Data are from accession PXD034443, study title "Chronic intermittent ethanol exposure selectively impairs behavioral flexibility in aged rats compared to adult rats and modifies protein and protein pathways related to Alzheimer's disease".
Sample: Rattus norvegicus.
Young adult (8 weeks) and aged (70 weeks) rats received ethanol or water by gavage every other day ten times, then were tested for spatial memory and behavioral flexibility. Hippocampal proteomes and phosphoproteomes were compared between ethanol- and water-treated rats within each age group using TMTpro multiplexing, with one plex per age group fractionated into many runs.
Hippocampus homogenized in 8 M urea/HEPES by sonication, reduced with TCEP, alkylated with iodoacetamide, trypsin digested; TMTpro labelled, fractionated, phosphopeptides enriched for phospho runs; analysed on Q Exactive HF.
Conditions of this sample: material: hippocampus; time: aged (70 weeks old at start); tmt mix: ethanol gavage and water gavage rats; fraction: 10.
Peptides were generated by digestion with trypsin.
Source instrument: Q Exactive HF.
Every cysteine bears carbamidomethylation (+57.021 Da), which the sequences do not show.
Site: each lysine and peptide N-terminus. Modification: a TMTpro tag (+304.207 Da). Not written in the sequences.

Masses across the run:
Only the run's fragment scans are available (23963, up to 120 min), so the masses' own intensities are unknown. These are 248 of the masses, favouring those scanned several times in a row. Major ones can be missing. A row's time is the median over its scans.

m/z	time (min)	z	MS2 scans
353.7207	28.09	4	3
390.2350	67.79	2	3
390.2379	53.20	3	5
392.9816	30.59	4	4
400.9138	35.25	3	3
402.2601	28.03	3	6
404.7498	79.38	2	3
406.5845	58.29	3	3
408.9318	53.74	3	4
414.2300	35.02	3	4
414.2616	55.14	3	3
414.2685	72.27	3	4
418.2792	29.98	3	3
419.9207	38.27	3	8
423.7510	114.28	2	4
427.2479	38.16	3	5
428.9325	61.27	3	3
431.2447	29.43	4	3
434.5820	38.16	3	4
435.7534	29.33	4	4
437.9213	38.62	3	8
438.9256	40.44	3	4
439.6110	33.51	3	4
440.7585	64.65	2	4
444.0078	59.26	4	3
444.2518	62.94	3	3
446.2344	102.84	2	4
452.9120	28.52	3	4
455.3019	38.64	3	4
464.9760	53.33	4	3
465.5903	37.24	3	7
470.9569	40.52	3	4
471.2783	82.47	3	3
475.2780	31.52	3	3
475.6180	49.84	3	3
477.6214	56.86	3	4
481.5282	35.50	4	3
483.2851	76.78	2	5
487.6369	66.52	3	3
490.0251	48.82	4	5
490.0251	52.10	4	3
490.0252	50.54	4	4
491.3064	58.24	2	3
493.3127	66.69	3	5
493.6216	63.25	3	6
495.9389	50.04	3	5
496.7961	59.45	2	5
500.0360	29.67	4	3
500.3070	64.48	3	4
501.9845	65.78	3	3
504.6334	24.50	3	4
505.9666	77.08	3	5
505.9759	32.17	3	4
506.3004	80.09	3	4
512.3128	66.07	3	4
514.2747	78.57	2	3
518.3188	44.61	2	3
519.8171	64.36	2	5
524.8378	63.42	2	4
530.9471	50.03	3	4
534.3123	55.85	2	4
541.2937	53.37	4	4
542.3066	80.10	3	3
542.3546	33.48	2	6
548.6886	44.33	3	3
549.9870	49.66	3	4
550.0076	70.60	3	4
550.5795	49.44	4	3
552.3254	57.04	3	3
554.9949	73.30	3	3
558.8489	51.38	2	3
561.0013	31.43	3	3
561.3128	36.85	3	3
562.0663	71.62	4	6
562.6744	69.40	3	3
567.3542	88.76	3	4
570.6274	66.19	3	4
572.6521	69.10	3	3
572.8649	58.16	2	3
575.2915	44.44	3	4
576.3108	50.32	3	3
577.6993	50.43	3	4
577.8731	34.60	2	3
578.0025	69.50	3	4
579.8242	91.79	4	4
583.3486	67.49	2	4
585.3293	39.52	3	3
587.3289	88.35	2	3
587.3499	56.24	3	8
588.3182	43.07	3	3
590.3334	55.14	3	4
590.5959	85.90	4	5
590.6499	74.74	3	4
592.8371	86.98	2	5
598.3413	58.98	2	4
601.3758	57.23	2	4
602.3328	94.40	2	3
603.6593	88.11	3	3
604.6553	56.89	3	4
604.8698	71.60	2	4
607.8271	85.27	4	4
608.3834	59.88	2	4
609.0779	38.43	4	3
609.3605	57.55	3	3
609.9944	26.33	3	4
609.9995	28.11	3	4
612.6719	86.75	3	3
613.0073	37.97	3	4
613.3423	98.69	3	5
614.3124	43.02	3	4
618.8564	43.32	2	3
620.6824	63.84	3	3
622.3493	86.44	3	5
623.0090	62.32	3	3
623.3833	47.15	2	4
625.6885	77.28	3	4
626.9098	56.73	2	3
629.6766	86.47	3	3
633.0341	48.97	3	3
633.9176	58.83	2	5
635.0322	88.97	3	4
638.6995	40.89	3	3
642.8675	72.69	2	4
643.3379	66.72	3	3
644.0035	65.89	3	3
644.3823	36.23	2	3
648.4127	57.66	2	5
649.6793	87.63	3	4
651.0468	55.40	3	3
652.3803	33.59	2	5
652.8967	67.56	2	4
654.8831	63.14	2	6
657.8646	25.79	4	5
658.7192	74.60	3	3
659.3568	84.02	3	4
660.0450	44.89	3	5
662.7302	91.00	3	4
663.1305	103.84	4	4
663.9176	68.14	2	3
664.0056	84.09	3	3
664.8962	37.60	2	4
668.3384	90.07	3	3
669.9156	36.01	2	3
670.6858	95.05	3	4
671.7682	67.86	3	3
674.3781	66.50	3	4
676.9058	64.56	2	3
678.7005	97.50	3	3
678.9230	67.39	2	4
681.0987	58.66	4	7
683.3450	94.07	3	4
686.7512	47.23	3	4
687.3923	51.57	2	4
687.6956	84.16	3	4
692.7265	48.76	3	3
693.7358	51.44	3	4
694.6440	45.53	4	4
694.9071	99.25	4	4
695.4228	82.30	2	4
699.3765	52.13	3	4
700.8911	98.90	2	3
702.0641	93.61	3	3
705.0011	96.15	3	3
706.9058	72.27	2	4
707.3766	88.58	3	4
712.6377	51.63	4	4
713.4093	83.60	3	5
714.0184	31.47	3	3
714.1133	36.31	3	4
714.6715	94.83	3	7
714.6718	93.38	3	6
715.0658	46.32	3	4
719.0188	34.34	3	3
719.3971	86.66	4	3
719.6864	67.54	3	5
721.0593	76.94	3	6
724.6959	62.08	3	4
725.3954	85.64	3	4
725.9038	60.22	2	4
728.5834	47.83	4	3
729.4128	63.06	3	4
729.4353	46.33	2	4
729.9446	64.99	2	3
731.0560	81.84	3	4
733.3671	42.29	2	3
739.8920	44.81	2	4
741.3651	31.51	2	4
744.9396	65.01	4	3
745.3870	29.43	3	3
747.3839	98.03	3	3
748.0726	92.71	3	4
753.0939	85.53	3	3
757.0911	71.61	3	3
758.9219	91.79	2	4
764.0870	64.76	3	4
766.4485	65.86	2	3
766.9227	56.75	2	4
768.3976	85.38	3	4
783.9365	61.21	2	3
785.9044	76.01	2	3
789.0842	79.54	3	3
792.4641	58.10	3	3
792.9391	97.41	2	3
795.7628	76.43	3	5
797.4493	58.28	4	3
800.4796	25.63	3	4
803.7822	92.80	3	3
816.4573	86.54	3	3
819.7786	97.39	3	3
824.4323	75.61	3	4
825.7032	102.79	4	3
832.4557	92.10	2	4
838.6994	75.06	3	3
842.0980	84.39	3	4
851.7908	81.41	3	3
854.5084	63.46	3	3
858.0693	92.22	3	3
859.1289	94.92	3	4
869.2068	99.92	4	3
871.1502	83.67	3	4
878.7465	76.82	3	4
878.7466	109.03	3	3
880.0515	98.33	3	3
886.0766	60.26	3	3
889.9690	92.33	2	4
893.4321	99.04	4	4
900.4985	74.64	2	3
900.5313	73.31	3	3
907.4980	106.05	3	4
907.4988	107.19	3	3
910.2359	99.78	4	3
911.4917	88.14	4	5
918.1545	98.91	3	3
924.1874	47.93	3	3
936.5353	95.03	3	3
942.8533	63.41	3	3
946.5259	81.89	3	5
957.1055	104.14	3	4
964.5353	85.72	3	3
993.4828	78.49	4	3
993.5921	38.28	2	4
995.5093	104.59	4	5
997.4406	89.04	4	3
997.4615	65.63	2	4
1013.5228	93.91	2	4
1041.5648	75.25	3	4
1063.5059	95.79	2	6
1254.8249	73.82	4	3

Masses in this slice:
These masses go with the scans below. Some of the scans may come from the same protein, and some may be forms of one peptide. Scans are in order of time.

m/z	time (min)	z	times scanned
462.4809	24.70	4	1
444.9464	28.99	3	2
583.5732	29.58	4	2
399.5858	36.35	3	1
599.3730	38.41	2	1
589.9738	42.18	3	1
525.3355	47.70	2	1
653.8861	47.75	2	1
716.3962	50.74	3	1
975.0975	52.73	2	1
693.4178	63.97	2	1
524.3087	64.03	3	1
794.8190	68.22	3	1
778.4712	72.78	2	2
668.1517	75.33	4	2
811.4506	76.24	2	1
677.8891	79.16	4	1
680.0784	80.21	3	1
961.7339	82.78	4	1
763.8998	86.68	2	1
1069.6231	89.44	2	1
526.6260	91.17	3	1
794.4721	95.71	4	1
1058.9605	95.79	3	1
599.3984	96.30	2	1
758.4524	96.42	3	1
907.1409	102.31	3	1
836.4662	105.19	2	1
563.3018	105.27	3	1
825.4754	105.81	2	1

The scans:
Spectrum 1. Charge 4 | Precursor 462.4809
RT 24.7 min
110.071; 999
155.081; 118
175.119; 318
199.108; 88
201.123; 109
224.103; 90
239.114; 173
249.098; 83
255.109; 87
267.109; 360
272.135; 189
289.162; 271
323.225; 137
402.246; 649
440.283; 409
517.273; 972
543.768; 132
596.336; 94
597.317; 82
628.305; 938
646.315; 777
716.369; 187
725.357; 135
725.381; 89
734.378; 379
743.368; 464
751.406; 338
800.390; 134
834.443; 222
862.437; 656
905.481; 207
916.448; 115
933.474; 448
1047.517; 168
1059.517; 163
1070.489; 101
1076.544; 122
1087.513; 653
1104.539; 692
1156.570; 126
Top candidate: HEYQANGPEDLNR
Match probability: 0.99
Not ruled out: -
From: Destrin (Dstn, Q7M0E3)
Peak assignments: immonium H at 110.071, y4 at 517.273, y5-H2O at 628.305, y5 at 646.315, b7 at 1104.539, b4 at 862.437, b7-NH3 at 1087.513, y3 at 402.246, y6 at 743.368, b5 at 933.474, b3 at 734.378, y1 at 175.119, y2 at 289.162, a4 at 834.443, a5 at 905.481, y2-NH3 at 272.135, b3-H2O at 716.369, b6 at 1047.517, y6-H2O at 725.357, y7 at 800.390, b7-H2O++ at 543.768, a7 at 1076.544, internal-GP at 155.081, b5-NH3 at 916.448

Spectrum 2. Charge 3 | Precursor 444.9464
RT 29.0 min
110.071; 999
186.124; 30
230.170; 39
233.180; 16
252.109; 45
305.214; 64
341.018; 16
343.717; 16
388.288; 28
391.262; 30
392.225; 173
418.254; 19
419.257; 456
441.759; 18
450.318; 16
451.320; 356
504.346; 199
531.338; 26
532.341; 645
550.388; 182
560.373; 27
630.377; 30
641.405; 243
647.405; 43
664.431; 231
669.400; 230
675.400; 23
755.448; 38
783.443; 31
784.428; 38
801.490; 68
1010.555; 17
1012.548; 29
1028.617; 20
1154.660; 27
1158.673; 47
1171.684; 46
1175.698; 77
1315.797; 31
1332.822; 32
Top candidate: NIHVGGK
Match probability: 0.85
Not ruled out: -
From: AP-3 complex subunit beta (Ap3b1, A0ABK0LIE5)
Peak assignments: immonium H at 110.071, b2 at 532.341, b1 at 419.257, y1 at 451.320, a3 at 641.405, y4 at 664.431, b3 at 669.400, a2 at 504.346, y5 at 801.490, intact tag at 305.214, y4-NH3 at 647.405, p at 1332.822, a1 at 391.262, b6++ at 441.759

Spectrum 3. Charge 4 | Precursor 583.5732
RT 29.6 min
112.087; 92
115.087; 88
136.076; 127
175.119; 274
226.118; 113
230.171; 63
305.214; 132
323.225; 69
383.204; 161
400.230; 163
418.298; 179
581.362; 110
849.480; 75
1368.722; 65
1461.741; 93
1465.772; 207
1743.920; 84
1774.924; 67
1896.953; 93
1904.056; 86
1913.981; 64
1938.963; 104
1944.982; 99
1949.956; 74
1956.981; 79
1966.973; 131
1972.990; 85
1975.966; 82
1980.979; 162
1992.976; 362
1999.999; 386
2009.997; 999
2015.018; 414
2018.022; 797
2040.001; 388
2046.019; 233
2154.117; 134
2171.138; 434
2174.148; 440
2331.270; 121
Top candidate: IYERPSTTCSKPQR
Match probability: 0.90
Not ruled out: -
From: Katanin p80 WD40 repeat-containing subunit B1 (Katnb1, A0A0G2JX20)
Peak assignments: y1 at 175.119, y10 at 1465.772, b1 at 418.298, y3 at 400.230, y3-NH3 at 383.204, intact tag at 305.214, immonium Y at 136.076, p at 2331.270, b2 at 581.362, y13-NH3 at 1896.953, immonium R-NH3 at 112.087, b4-NH3 at 849.480, y9 at 1368.722, y13 at 1913.981

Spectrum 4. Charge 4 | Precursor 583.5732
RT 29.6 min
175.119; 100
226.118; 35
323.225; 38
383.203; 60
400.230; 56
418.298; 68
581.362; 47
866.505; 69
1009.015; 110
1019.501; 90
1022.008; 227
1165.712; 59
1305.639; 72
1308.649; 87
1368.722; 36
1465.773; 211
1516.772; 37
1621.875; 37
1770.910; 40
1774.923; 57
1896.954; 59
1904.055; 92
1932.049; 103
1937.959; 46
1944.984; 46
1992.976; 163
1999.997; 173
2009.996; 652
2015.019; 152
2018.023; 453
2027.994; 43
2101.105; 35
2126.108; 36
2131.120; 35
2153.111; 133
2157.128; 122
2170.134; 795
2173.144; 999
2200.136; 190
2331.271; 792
Same precursor as scan 3 and at about the same time. Shared peaks include that scan's b1, b2, y1, y3, y9 and y10.
Top candidate: IYERPSTTCSKPQR
Match probability: 0.90
Not ruled out: -
From: Katanin p80 WD40 repeat-containing subunit B1 (Katnb1, A0A0G2JX20)
Peak assignments: p at 2331.271, y10 at 1465.773, b11 at 1932.049, y1 at 175.119, a11 at 1904.055, b4 at 866.505, b1 at 418.298, y3-NH3 at 383.203, y13-NH3 at 1896.954, y3 at 400.230, b2 at 581.362, y11 at 1621.875, y9 at 1368.722

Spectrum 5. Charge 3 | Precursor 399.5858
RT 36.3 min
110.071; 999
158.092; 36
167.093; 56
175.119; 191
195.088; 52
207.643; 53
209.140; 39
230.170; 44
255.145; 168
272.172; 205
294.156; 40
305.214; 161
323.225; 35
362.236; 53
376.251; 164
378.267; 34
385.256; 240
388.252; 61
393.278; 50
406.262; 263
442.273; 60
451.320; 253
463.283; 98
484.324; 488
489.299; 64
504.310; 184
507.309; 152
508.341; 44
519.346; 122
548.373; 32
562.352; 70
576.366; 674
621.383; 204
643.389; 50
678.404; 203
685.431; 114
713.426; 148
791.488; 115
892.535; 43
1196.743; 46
Top candidate: TLGHVIPR
Match probability: 0.99
Not ruled out: -
From: 5'-3' exoribonuclease (Xrn2, A6K799)
Peak assignments: immonium H at 110.071, b3 at 576.366, y4 at 484.324, b1 at 406.262, y3 at 385.256, y2 at 272.172, y5 at 621.383, y6 at 678.404, y1 at 175.119, y2-NH3 at 255.145, intact tag at 305.214, b4 at 713.426, b2 at 519.346, y7 at 791.488, a4 at 685.431, internal-GH-CO at 167.093, internal-GH at 195.088, p at 1196.743, internal-GHV at 294.156, y1-NH3 at 158.092, a1 at 378.267, a3 at 548.373

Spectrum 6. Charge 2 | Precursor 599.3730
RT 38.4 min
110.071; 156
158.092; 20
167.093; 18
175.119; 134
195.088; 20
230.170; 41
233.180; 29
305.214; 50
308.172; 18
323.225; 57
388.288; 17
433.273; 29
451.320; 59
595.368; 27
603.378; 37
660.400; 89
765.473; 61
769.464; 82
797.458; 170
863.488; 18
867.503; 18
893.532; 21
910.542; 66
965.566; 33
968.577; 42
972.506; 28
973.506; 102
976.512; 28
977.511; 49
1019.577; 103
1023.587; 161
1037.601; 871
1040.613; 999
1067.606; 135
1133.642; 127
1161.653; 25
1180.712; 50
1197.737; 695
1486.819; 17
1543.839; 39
Top candidate: QGIGHLLR
Match probability: 0.99
Not ruled out: -
From: Spartin (Spart, E9PT90)
Peak assignments: p at 1197.737, b5 at 797.458, immonium H at 110.071, y1 at 175.119, b4 at 660.400, a5 at 769.464, b6 at 910.542, y7 at 765.473, intact tag at 305.214, b3 at 603.378, b1 at 433.273, y5 at 595.368, y1-NH3 at 158.092

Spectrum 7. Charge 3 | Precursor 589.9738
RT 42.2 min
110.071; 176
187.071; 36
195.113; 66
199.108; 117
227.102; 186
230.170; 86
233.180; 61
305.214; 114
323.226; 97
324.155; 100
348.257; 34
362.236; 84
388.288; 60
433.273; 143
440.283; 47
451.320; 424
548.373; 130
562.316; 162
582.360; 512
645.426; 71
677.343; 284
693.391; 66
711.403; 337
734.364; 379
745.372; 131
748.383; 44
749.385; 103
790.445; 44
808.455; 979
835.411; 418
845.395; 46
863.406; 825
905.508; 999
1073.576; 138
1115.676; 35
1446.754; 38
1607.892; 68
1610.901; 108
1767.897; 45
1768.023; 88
Top candidate: GAEN(+0.98)GEPPEMK
Match probability: 0.99
Not ruled out: -
From: Spartin (Spart, E9PT90)
Peak assignments: y5 at 905.508, y4 at 808.455, b6 at 863.406, y2 at 582.360, y1 at 451.320, a6 at 835.411, b5 at 734.364, y3 at 711.403, b4 at 677.343, internal-EP at 227.102, b3 at 562.316, b2 at 433.273, internal-EP-CO at 199.108, intact tag at 305.214, internal-EPP at 324.155, b1 at 362.236, y3-H2O at 693.391, internal-PP at 195.113, b6-H2O at 845.395, p at 1767.897, y4-H2O at 790.445, internal-GE at 187.071

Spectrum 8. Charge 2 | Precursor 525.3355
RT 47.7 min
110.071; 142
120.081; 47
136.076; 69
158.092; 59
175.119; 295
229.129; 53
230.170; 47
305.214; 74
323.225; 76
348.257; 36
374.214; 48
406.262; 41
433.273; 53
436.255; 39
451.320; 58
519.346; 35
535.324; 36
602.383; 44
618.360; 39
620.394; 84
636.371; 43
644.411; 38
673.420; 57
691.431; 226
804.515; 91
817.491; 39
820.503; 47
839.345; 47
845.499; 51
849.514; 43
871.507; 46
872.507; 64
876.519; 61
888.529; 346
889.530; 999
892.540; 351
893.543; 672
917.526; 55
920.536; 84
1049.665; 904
Top candidate: TLTALAR
Match probability: 0.99
Not ruled out: -
From: Importin 4 (Predicted), isoform CRA_b (Ipo4, A6KH24)
Peak assignments: p at 1049.665, y1 at 175.119, b4 at 691.431, b5 at 804.515, b3 at 620.394, intact tag at 305.214, y1-NH3 at 158.092, b4-H2O at 673.420, y2-NH3 at 229.129, b3-H2O at 602.383, b1 at 406.262, y6 at 644.411, b2 at 519.346

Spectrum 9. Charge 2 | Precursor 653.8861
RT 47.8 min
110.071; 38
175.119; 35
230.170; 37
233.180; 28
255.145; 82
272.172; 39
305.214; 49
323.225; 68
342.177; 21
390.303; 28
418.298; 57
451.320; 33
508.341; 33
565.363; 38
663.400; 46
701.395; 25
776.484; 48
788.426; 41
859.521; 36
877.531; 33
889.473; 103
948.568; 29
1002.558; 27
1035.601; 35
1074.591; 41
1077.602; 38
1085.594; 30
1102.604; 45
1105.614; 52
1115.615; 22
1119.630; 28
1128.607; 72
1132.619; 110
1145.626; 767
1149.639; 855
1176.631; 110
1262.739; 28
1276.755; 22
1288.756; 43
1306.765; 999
Top candidate: LTSGLTASPR
Match probability: 0.99
Not ruled out: -
From: Growth arrest-specific 2 like 1 (Predicted), isoform CRA_b (Gas2l1, A6IKK5)
Peak assignments: p at 1306.765, y9 at 889.473, y2-NH3 at 255.145, b1 at 418.298, intact tag at 305.214, b5 at 776.484, b4 at 663.400, y8 at 788.426, y2 at 272.172, b6-H2O at 859.521, y1 at 175.119, b8 at 1035.601, b6 at 877.531, b7 at 948.568, a1 at 390.303, y7 at 701.395, y3-NH3 at 342.177

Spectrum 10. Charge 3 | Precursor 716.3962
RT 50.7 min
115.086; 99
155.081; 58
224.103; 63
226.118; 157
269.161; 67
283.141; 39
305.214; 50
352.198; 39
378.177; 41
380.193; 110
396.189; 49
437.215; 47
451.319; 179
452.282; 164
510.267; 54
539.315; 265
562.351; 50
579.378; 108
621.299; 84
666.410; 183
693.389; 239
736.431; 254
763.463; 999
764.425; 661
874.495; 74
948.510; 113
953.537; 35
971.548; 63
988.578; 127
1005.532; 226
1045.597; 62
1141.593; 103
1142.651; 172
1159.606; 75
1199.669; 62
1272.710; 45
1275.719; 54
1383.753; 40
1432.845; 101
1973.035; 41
Top candidate: FSPGAPSGPGPQPSQK
Match probability: 0.99
Not ruled out: -
From: Zyxin (Zyx, D4A7U1)
Peak assignments: y4 at 763.463, b5 at 764.425, b2 at 539.315, a5 at 736.431, b4 at 693.389, b8 at 1005.532, y3 at 666.410, y1 at 451.319, y8 at 1142.651, b1 at 452.282, internal-PQ at 226.118, y6 at 988.578, b7 at 948.510, internal-PGPQ at 380.193, y2 at 579.378, b10-H2O at 1141.593, b10 at 1159.606, y5-NH3 at 874.495, y6-NH3 at 971.548, y9 at 1199.669, y7 at 1045.597, internal-PG at 155.081, intact tag at 305.214, y2-NH3 at 562.351, internal-PSGPG at 396.189, y11 at 1383.753, internal-GPQ at 283.141

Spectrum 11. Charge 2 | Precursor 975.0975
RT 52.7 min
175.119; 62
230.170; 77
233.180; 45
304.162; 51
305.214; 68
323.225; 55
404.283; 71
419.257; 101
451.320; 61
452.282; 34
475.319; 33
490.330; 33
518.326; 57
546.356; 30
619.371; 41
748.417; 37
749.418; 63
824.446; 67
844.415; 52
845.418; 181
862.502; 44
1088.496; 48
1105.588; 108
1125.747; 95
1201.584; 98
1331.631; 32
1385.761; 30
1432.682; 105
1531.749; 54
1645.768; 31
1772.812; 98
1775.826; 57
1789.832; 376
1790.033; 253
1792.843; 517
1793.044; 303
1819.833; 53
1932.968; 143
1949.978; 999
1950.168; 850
Top candidate: VAAYDKLEK
Match probability: 0.90
Not ruled out: -
From: Myosin-9 (Myh9, Q62812)
Peak assignments: y4 at 1125.747, b1 at 404.283, intact tag at 305.214, b5 at 824.446, y1 at 451.320, b2 at 475.319, b3 at 546.356

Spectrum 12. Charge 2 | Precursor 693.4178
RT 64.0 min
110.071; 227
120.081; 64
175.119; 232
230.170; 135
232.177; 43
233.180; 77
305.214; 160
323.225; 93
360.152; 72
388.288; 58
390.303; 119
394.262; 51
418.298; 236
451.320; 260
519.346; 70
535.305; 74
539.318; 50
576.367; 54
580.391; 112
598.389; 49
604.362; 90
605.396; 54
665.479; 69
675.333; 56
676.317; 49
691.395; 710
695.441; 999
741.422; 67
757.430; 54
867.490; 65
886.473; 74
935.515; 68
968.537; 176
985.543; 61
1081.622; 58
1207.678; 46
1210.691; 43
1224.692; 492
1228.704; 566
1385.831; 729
Top candidate: ITGDPFK
Match probability: 0.99
Not ruled out: -
From: Far upstream element binding protein 3 (Fubp3, G3V829)
Peak assignments: y3 at 695.441, p at 1385.831, b4 at 691.395, y1 at 451.320, b1 at 418.298, y6 at 968.537, intact tag at 305.214, a1 at 390.303, b2 at 519.346, b6 at 935.515, y5 at 867.490, immonium F at 120.081, b3 at 576.367, y2 at 598.389

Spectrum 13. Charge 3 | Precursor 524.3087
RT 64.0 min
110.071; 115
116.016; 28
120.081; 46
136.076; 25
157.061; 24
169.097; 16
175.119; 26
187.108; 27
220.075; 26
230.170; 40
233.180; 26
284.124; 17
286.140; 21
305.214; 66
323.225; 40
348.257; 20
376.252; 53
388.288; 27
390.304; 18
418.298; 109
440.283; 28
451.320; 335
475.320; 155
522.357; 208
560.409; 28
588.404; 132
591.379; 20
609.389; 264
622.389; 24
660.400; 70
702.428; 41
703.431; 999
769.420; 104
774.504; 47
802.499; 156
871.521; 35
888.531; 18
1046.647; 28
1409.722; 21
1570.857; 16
Top candidate: LGLDVCSAK
Match probability: 0.99
Not ruled out: -
From: trans-L-3-hydroxyproline dehydratase (L3hypdh, A6HC29)
Peak assignments: b4 at 703.431, y1 at 451.320, y3 at 609.389, y2 at 522.357, b5 at 802.499, b2 at 475.320, b3 at 588.404, b1 at 418.298, y4 at 769.420, intact tag at 305.214, a5 at 774.504, a3 at 560.409, internal-GLD at 286.140, y3-H2O at 591.379, a1 at 390.304

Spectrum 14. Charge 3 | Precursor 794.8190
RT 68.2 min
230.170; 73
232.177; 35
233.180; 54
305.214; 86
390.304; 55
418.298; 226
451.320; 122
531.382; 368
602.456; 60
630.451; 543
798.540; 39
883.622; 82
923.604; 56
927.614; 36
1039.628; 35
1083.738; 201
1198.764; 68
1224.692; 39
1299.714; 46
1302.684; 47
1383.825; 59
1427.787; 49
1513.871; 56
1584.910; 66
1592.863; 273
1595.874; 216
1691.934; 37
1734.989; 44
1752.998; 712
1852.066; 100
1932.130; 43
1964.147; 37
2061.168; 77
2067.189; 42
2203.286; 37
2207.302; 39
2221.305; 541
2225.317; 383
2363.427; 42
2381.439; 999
Top candidate: LLVPAAEGEDSLKK
Match probability: 0.99
Not ruled out: -
From: KH domain-containing RNA-binding protein QKI (Qki, Q91XU1)
Peak assignments: y11 at 1752.998, b3 at 630.451, b2 at 531.382, b1 at 418.298, y4 at 1083.738, y1 at 451.320, y12 at 1852.066, intact tag at 305.214, y2 at 883.622, y5 at 1198.764, y9 at 1584.910, a3 at 602.456, y8 at 1513.871, a1 at 390.304, b10 at 1299.714, y11-H2O at 1734.989, b13 at 1932.130, b5 at 798.540

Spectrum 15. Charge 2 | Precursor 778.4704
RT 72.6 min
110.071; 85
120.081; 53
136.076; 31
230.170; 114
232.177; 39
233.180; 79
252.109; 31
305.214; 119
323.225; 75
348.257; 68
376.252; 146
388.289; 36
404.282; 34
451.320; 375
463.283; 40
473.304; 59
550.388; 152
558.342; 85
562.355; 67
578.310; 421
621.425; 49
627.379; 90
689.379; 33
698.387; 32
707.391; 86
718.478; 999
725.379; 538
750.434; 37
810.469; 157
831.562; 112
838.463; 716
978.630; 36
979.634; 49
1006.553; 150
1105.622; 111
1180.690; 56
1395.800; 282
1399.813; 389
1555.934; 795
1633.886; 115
Top candidate: ASDFLPAVK
Match probability: 0.99
Not ruled out: -
From: Katanin p80 WD40 repeat-containing subunit B1 (Katnb1, A0A0G2JX20)
Peak assignments: y4 at 718.478, p at 1555.934, b5 at 838.463, b4 at 725.379, b3 at 578.310, y1 at 451.320, a5 at 810.469, y2 at 550.388, b7 at 1006.553, b1 at 376.252, intact tag at 305.214, y5 at 831.562, b8 at 1105.622, a1 at 348.257, y8 at 1180.690, immonium F at 120.081, y3 at 621.425, b2 at 463.283, y6 at 978.630

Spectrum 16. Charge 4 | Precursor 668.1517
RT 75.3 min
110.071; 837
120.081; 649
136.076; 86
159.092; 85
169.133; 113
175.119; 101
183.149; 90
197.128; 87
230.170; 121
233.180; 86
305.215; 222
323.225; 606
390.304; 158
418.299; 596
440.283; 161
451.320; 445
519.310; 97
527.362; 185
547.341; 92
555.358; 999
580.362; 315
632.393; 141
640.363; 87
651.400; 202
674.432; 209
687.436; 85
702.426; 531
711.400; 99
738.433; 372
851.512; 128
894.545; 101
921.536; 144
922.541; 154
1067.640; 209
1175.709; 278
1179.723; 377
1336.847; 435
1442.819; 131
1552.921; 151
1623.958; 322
Top candidate: no peptide assigned

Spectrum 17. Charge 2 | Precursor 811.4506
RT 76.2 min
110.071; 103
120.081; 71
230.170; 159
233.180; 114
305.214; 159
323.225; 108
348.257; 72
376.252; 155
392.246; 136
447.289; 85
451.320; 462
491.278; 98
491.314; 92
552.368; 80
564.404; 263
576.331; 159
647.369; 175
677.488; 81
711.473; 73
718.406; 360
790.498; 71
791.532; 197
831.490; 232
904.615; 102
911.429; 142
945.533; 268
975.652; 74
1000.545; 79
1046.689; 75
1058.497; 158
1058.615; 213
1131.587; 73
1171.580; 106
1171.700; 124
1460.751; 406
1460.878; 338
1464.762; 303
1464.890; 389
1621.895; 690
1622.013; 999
Top candidate: SVMCEFLK
Match probability: 0.99
Not ruled out: -
From: Ras GTPase-activating protein 2 (Rasa2, Q63713)
Peak assignments: p at 1621.895, y1 at 451.320, y2 at 564.404, intact tag at 305.214, b6 at 1058.497, b5 at 911.429, b1 at 392.246, b7 at 1171.580, b2 at 491.314, y5 at 1000.545, y3 at 711.473, y6 at 1131.587, immonium F at 120.081

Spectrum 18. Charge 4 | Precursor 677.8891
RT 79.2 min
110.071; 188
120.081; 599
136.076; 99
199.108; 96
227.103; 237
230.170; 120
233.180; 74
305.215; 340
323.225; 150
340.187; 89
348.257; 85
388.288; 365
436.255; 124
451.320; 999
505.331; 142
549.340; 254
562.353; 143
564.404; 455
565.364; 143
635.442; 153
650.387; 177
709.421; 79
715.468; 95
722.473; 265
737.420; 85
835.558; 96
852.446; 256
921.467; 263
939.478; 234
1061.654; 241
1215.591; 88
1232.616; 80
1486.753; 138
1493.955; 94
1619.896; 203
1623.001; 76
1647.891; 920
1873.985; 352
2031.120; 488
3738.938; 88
Top candidate: MLTSDSFEKPELSALK
Match probability: 0.99
Not ruled out: -
From: tRNA (guanine(37)-N1)-methyltransferase (Trmt5, A6HC55)
Peak assignments: y1 at 451.320, b9 at 1647.891, immonium F at 120.081, y2 at 564.404, b11 at 1873.985, intact tag at 305.215, y4 at 722.473, b6-H2O at 921.467, b5 at 852.446, b2 at 549.340, y7 at 1061.654, internal-PE at 227.103, b6 at 939.478, a9 at 1619.896, b3 at 650.387, y3 at 635.442, internal-EK at 562.353, b1 at 436.255, internal-PE-CO at 199.108, y5 at 835.558, y8 at 1493.955, internal-PEL at 340.187, b8 at 1215.591, b4 at 737.420, a4 at 709.421, y9 at 1623.001

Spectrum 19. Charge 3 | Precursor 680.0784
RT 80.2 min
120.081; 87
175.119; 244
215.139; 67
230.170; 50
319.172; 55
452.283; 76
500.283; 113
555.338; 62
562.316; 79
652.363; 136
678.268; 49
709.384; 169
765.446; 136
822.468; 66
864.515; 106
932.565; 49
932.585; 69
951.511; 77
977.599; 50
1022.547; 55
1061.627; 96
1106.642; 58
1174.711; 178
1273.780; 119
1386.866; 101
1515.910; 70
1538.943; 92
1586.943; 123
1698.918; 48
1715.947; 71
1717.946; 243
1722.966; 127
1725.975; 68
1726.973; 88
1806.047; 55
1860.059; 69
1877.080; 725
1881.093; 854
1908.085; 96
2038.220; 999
Top candidate: FAELVLEKPLDR
Match probability: 0.99
Not ruled out: -
From: Protocadherin 10 (Pcdh10, D3ZRX7)
Peak assignments: p at 2038.220, y1 at 175.119, y7 at 1174.711, b3 at 652.363, b4 at 765.446, y11 at 1586.943, y8 at 1273.780, y4 at 500.283, b5 at 864.515, y9 at 1386.866, y6 at 1061.627, b8 at 1538.943, immonium F at 120.081, b1 at 452.283, y10 at 1515.910, y5 at 932.585, b7 at 1106.642, b6 at 977.599, b11++ at 932.565
Further peaks fit a co-eluting peptide: EQFLEAVTVSAGDEEEDEDGSR/4 at m/z 679.82, with y3 at 319.172, b2 at 562.316, y6 at 678.268, b3 at 709.384, b4 at 822.468, b5 at 951.511, b6 at 1022.547

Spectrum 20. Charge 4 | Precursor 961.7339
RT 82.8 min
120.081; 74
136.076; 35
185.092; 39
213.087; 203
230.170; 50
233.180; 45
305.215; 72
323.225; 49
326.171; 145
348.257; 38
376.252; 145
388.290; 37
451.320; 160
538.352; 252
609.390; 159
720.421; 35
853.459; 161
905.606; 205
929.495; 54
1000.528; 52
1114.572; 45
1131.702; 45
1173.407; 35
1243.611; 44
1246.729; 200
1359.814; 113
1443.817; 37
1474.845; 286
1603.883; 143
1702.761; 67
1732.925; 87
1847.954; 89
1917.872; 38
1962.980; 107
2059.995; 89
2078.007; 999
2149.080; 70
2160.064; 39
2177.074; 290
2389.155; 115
Top candidate: APKPEDIDEEDDDVPDLVENFDEASK
Match probability: 0.99
Not ruled out: -
From: Transcription factor BTF3 (Btf3l4, A0ABK0LKW9)
Peak assignments: b13 at 2078.007, b14 at 2177.074, b8 at 1474.845, y2 at 538.352, b3 at 905.606, internal-PD at 213.087, b6 at 1246.729, y5 at 853.459, y1 at 451.320, y3 at 609.390, internal-PDL at 326.171, b1 at 376.252, b9 at 1603.883, b16 at 2389.155, b7 at 1359.814, b12 at 1962.980, b13-H2O at 2059.995, b11 at 1847.954, b10 at 1732.925, immonium F at 120.081, intact tag at 305.215, a14 at 2149.080, y6 at 1000.528, y7 at 1114.572, b5 at 1131.702, y8 at 1243.611, b14-NH3 at 2160.064, internal-PD-CO at 185.092, a1 at 348.257, y4-H2O at 720.421

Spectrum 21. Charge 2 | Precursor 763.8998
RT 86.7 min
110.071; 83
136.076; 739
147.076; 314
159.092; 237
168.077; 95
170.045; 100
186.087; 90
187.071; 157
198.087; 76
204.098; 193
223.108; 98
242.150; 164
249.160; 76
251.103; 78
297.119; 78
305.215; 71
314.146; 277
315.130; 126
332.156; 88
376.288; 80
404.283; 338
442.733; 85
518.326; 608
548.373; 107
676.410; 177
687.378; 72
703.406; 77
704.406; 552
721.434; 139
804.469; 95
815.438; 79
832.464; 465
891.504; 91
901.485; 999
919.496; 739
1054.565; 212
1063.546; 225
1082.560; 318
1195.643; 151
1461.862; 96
Top candidate: VNWQSYLQGQ
Match probability: 0.99
Not ruled out: -
From: V-type proton ATPase subunit H (Atp6v1h, A0A0G2K9J2)
Peak assignments: b5-H2O at 901.485, immonium Y at 136.076, b5 at 919.496, b2 at 518.326, b3 at 704.406, b4 at 832.464, b1 at 404.283, b6 at 1082.560, y1 at 147.076, y3-H2O at 314.146, immonium W at 159.092, a6 at 1054.565, y2 at 204.098, a3 at 676.410, internal-LQ at 242.150, y2-NH3 at 187.071, b7 at 1195.643, y3-NH3 at 315.130, internal-SY-CO at 223.108, a4 at 804.469, a5 at 891.504, y2-H2O at 186.087, y3 at 332.156, a1 at 376.288, b4-NH3 at 815.438, internal-SY at 251.103, b3-NH3 at 687.378, intact tag at 305.215

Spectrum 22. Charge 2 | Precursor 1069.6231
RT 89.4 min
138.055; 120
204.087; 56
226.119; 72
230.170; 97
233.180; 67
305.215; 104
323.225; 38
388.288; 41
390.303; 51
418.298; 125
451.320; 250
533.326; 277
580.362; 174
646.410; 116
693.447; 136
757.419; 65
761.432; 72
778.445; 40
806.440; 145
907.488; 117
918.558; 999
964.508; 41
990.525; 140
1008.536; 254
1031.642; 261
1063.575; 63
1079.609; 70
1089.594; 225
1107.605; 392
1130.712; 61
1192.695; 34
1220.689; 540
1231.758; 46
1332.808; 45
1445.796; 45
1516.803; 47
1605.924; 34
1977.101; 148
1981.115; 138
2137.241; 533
Top candidate: LDLCTTVLPQIEK
Match probability: 0.99
Not ruled out: -
From: Katanin p80 WD40 repeat-containing subunit B1 (Katnb1, A0A0G2JX20)
Peak assignments: y5 at 918.558, b8 at 1220.689, b7 at 1107.605, b2 at 533.326, y6 at 1031.642, b6 at 1008.536, y1 at 451.320, b7-H2O at 1089.594, y2 at 580.362, b4 at 806.440, b6-H2O at 990.525, y3 at 693.447, b1 at 418.298, b5 at 907.488, b3 at 646.410, intact tag at 305.215, internal-PQ at 226.119, a7 at 1079.609, y7 at 1130.712, a1 at 390.303, y8 at 1231.758, y9 at 1332.808, b10 at 1445.796, a4 at 778.445, a8 at 1192.695, y11 at 1605.924

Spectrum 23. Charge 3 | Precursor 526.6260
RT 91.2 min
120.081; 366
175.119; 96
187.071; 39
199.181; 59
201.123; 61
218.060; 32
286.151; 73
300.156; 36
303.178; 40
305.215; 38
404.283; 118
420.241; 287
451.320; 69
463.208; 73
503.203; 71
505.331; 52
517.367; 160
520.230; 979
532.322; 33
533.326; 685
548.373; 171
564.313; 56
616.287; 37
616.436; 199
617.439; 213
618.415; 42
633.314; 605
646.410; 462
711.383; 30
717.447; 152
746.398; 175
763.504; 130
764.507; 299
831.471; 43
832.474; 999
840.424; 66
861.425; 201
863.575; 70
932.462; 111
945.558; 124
Top candidate: DLLADLIGCQR
Match probability: 0.99
Not ruled out: -
From: Serine/threonine-protein kinase PRP4 homolog (Prp4k, Q5RKH1)
Peak assignments: b5 at 832.474, y4 at 520.230, b2 at 533.326, y5 at 633.314, b3 at 646.410, b1 at 420.241, y7 at 861.425, y6 at 746.398, b4 at 717.447, b6 at 945.558, y8 at 932.462, y1 at 175.119, y3 at 463.208, y2-NH3 at 286.151, y4-NH3 at 503.203, a2 at 505.331, a3 at 618.415, y2 at 303.178, internal-AD at 187.071, intact tag at 305.215, y5-NH3 at 616.287, internal-LAD at 300.156, internal-GC at 218.060

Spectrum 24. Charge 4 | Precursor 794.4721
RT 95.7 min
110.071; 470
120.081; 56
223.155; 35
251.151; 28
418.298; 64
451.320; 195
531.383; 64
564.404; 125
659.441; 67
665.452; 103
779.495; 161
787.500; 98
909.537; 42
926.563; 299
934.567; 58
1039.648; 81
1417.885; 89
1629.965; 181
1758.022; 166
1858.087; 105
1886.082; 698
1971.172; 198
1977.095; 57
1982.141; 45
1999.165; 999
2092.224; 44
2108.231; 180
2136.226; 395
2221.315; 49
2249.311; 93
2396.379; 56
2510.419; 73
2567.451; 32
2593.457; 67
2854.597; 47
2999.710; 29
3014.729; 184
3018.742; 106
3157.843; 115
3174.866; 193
Top candidate: LIQQFLTLRPDQQLHIFNTLK
Match probability: 0.99
Not ruled out: -
From: Phosphatidate cytidylyltransferase 2 (Cds2, Q91XU8)
Peak assignments: b14 at 1999.165, b13 at 1886.082, immonium H at 110.071, b15 at 2136.226, y5 at 926.563, a14 at 1971.172, y1 at 451.320, p at 3174.866, b11 at 1629.965, a15 at 2108.231, b12 at 1758.022, y4 at 779.495, y2 at 564.404, a13 at 1858.087, y3 at 665.452, b4 at 787.500, b16 at 2249.311, b9 at 1417.885, y6 at 1039.648, b18 at 2510.419, b3 at 659.441, b19-H2O at 2593.457, b2 at 531.383, b1 at 418.298, b5 at 934.567, b17 at 2396.379, immonium F at 120.081, a16 at 2221.315, b14-NH3 at 1982.141, y5-NH3 at 909.537, internal-LH-CO at 223.155, internal-LH at 251.151

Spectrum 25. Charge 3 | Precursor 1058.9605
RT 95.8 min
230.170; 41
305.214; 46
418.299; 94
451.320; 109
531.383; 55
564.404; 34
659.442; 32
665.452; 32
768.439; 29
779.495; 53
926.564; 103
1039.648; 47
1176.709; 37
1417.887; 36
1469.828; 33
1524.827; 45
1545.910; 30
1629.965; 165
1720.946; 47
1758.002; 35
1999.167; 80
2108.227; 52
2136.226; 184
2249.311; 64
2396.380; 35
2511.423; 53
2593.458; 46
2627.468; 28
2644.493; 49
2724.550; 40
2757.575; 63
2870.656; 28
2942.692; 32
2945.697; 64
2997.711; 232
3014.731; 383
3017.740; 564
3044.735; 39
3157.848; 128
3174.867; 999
Same neutral mass as scan 24, at another charge and at about the same time. Recurring here: that scan's b16, b17, y1, y2, y3, y4, y5 and y6.
Top candidate: LIQQFLTLRPDQQLHIFNTLK
Match probability: 0.99
Not ruled out: -
From: Phosphatidate cytidylyltransferase 2 (Cds2, Q91XU8)
Peak assignments: p at 3174.867, b15 at 2136.226, b11 at 1629.965, y1 at 451.320, y5 at 926.564, b1 at 418.299, b14 at 1999.167, b16 at 2249.311, y20 at 2757.575, b2 at 531.383, y4 at 779.495, a15 at 2108.227, y19 at 2644.493, y6 at 1039.648, b19-H2O at 2593.458, intact tag at 305.214, b20 at 2724.550, y7 at 1176.709, b9 at 1417.887, b17 at 2396.380, y2 at 564.404, y3 at 665.452, b3 at 659.442, y10 at 1545.910, y19-NH3 at 2627.468

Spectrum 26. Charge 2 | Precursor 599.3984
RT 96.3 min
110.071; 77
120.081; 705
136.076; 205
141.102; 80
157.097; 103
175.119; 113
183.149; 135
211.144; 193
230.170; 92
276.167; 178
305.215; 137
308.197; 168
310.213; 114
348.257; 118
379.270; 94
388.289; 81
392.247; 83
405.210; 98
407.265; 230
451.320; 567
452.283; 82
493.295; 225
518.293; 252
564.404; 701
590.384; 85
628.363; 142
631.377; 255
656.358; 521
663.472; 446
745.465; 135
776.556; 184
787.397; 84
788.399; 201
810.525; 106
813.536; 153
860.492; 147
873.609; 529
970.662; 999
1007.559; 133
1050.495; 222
Top candidate: none found
A peptide near this m/z would explain some peaks: STYMFDLLLETR/3 at m/z 598.32, with y1 at 175.119, y2 at 276.167, y3 at 405.210, b2 at 493.295, y4 at 518.293, y5 at 631.377, b3 at 656.358, b4 at 787.397

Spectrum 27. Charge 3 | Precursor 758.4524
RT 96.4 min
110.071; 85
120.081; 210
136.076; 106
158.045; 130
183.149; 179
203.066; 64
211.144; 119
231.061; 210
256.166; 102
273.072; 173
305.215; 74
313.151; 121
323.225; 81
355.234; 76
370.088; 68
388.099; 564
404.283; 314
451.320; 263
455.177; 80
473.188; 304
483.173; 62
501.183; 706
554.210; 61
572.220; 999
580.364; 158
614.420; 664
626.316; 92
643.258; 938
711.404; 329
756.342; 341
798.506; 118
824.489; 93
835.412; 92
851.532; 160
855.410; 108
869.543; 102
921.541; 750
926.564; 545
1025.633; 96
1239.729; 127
Top candidate: VPLPSAGVVDIPIMEK
Match probability: 0.99
Not ruled out: -
From: Pseudouridylate synthase RPUSD4, mitochondrial (Rpusd4, Q4QQT0)
Peak assignments: y5 at 921.541, b3 at 614.420, b7 at 926.564, y3 at 711.404, b1 at 404.283, y1 at 451.320, b6-H2O at 851.532, y2 at 580.364, b10 at 1239.729, internal-PSAG at 313.151, b5 at 798.506, b6 at 869.543, internal-GVV at 256.166, b8 at 1025.633, y4 at 824.489, intact tag at 305.215

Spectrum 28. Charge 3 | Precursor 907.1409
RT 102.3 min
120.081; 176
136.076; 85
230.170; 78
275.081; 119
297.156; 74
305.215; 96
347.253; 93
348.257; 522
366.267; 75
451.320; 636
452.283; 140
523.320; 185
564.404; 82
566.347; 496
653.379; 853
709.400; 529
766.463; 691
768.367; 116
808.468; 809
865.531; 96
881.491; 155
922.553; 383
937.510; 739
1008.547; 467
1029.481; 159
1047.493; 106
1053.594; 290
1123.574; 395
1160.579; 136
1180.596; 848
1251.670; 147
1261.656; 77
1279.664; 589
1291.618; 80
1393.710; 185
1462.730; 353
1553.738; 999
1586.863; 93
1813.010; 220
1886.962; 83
Top candidate: FAWVEADGVNCIMGVLSN(+0.98)K
Match probability: 0.99
Not ruled out: -
From: V-type proton ATPase subunit H (Atp6v1h, A0A0G2K9J2)
Peak assignments: b11 at 1553.738, y3 at 653.379, b8 at 1180.596, b4 at 808.468, b5 at 937.510, y4 at 766.463, y1 at 451.320, b9 at 1279.664, b3 at 709.400, y2 at 566.347, b6 at 1008.547, b7 at 1123.574, y6 at 922.553, y7 at 1053.594, b10 at 1393.710, b2 at 523.320, immonium F at 120.081, a9 at 1251.670, b1 at 452.283, internal-NC at 275.081, intact tag at 305.215, y5 at 865.531, b9-H2O at 1261.656

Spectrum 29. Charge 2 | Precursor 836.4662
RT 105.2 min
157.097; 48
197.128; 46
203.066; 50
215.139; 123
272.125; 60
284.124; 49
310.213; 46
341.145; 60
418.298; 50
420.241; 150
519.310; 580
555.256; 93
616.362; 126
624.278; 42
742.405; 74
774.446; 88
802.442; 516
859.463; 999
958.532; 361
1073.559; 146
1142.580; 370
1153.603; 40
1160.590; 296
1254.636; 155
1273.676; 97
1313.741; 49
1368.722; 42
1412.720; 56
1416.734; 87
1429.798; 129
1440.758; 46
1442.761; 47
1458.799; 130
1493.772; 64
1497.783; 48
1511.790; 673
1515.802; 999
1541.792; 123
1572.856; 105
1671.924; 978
Top candidate: LGGSLIVAFEGSPV with a sodium ion in place of a proton (+21.982 Da) (unlocalised)
Match probability: 0.40
Not ruled out: -
From: Destrin (Dstn, Q7M0E3), if the peptide is right
Peak assignments: p at 1671.924, y13 at 1254.636, y2 at 215.139, b1 at 418.298, b10 at 1313.741, y2-H2O at 197.128

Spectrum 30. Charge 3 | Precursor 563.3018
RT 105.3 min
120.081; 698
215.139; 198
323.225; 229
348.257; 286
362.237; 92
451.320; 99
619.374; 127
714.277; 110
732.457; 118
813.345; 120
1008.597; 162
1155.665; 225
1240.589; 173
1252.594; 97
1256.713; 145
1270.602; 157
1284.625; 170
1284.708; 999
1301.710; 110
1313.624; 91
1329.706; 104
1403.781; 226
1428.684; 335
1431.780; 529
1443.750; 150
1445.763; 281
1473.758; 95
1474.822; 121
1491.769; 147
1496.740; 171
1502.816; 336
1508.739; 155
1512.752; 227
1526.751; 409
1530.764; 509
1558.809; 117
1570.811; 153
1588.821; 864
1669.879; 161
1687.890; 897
Top candidate: LGGSLIVAFEGSPV plus a calcium ion in place of two protons (+37.947 Da), site not determined
Match probability: 0.40
Not ruled out: -
From: Destrin (Dstn, Q7M0E3), if the peptide is right
Peak assignments: p at 1687.890, immonium F at 120.081, a12 at 1445.763, y2 at 215.139, y13 at 1270.602, b13 at 1570.811, b4 at 619.374, b5 at 732.457, a10 at 1301.710, b10 at 1329.706, y13-H2O at 1252.594, b12 at 1473.758

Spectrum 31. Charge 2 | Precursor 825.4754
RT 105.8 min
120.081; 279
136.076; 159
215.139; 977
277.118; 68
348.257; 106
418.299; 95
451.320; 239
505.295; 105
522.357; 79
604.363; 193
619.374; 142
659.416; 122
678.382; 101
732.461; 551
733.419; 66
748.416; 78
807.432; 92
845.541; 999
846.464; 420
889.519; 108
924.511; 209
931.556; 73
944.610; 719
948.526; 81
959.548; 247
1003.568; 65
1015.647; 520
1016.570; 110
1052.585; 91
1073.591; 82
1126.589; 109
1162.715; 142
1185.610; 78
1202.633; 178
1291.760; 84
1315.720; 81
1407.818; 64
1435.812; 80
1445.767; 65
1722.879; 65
Top candidate: LGGSLIVAFEGSPV
Match probability: 0.99
Not ruled out: -
From: Destrin (Dstn, Q7M0E3)
Peak assignments: b6 at 845.541, y2 at 215.139, b7 at 944.610, b5 at 732.461, b8 at 1015.647, immonium F at 120.081, b9 at 1162.715, b4 at 619.374, b1 at 418.299, b10 at 1291.760, b12 at 1435.812, internal-FE at 277.118, a12 at 1407.818

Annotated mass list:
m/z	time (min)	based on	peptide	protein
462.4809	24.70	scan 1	HEYQANGPEDLNR	Dstn
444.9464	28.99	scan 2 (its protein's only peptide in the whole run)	NIHVGGK	Ap3b1 (rests on one peptide)
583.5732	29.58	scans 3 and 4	IYERPSTTCSKPQR	Katnb1
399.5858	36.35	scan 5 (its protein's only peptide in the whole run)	TLGHVIPR	Xrn2 (rests on one peptide)
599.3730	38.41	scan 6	QGIGHLLR	Spart
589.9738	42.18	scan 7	GAEN(+0.98)GEPPEMK	Spart
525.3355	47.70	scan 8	TLTALAR	Ipo4
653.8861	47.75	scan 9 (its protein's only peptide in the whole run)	LTSGLTASPR	Gas2l1 (rests on one peptide)
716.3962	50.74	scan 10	FSPGAPSGPGPQPSQK	Zyx
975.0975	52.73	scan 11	VAAYDKLEK	Myh9
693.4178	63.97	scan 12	ITGDPFK	Fubp3
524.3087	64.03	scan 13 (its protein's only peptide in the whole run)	LGLDVCSAK	L3hypdh (rests on one peptide)
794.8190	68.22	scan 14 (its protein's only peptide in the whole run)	LLVPAAEGEDSLKK	Qki (rests on one peptide)
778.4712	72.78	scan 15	ASDFLPAVK	Katnb1
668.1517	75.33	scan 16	unassigned	-
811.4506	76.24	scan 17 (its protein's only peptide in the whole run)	SVMCEFLK	Rasa2 (rests on one peptide)
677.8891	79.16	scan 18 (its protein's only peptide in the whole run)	MLTSDSFEKPELSALK	Trmt5 (rests on one peptide)
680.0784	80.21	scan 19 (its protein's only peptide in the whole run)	FAELVLEKPLDR	Pcdh10 (rests on one peptide)
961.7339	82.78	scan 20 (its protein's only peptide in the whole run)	APKPEDIDEEDDDVPDLVENFDEASK	Btf3l4 (rests on one peptide)
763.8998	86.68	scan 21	VNWQSYLQGQ	Atp6v1h
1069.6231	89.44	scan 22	LDLCTTVLPQIEK	Katnb1
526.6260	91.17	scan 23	DLLADLIGCQR	Prp4k
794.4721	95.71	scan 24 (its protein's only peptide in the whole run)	LIQQFLTLRPDQQLHIFNTLK	Cds2 (rests on one peptide)
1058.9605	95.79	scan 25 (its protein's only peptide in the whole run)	LIQQFLTLRPDQQLHIFNTLK	Cds2 (rests on one peptide)
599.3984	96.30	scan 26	unassigned	-
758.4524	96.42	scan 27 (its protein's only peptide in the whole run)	VPLPSAGVVDIPIMEK	Rpusd4 (rests on one peptide)
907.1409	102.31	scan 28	FAWVEADGVNCIMGVLSN(+0.98)K	Atp6v1h
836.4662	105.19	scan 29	LGGSLIVAFEGSPV plus a sodium ion in place of a proton (+21.982 Da), site not determined (only a guess)	Dstn, if the peptide is right
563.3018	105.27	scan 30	LGGSLIVAFEGSPV with a calcium ion in place of two protons (+37.947 Da) (unlocalised) (only a guess)	Dstn, if the peptide is right
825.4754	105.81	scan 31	LGGSLIVAFEGSPV	Dstn

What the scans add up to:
- Scans 1 and 31: 2 peptides of Destrin (Dstn, Q7M0E3). These scans cover residues 133-145 and 152-165 of its 165 residues. Scans 29 and 30 may belong here too.
- Scans 3, 4, 15 and 22: 3 peptides of Katanin p80 WD40 repeat-containing subunit B1 (Katnb1, A0A0G2JX20). These scans cover residues 336-349, 467-475 and 557-569 of its 659 residues.
- Scans 6 and 7: 2 peptides of Spartin (Spart, E9PT90). These scans cover residues 12-22 and 56-63 of its 682 residues.
- Scans 21 and 28: 2 peptides of V-type proton ATPase subunit H (Atp6v1h, A0A0G2K9J2). These scans cover residues 31-40 and 216-234 of its 483 residues.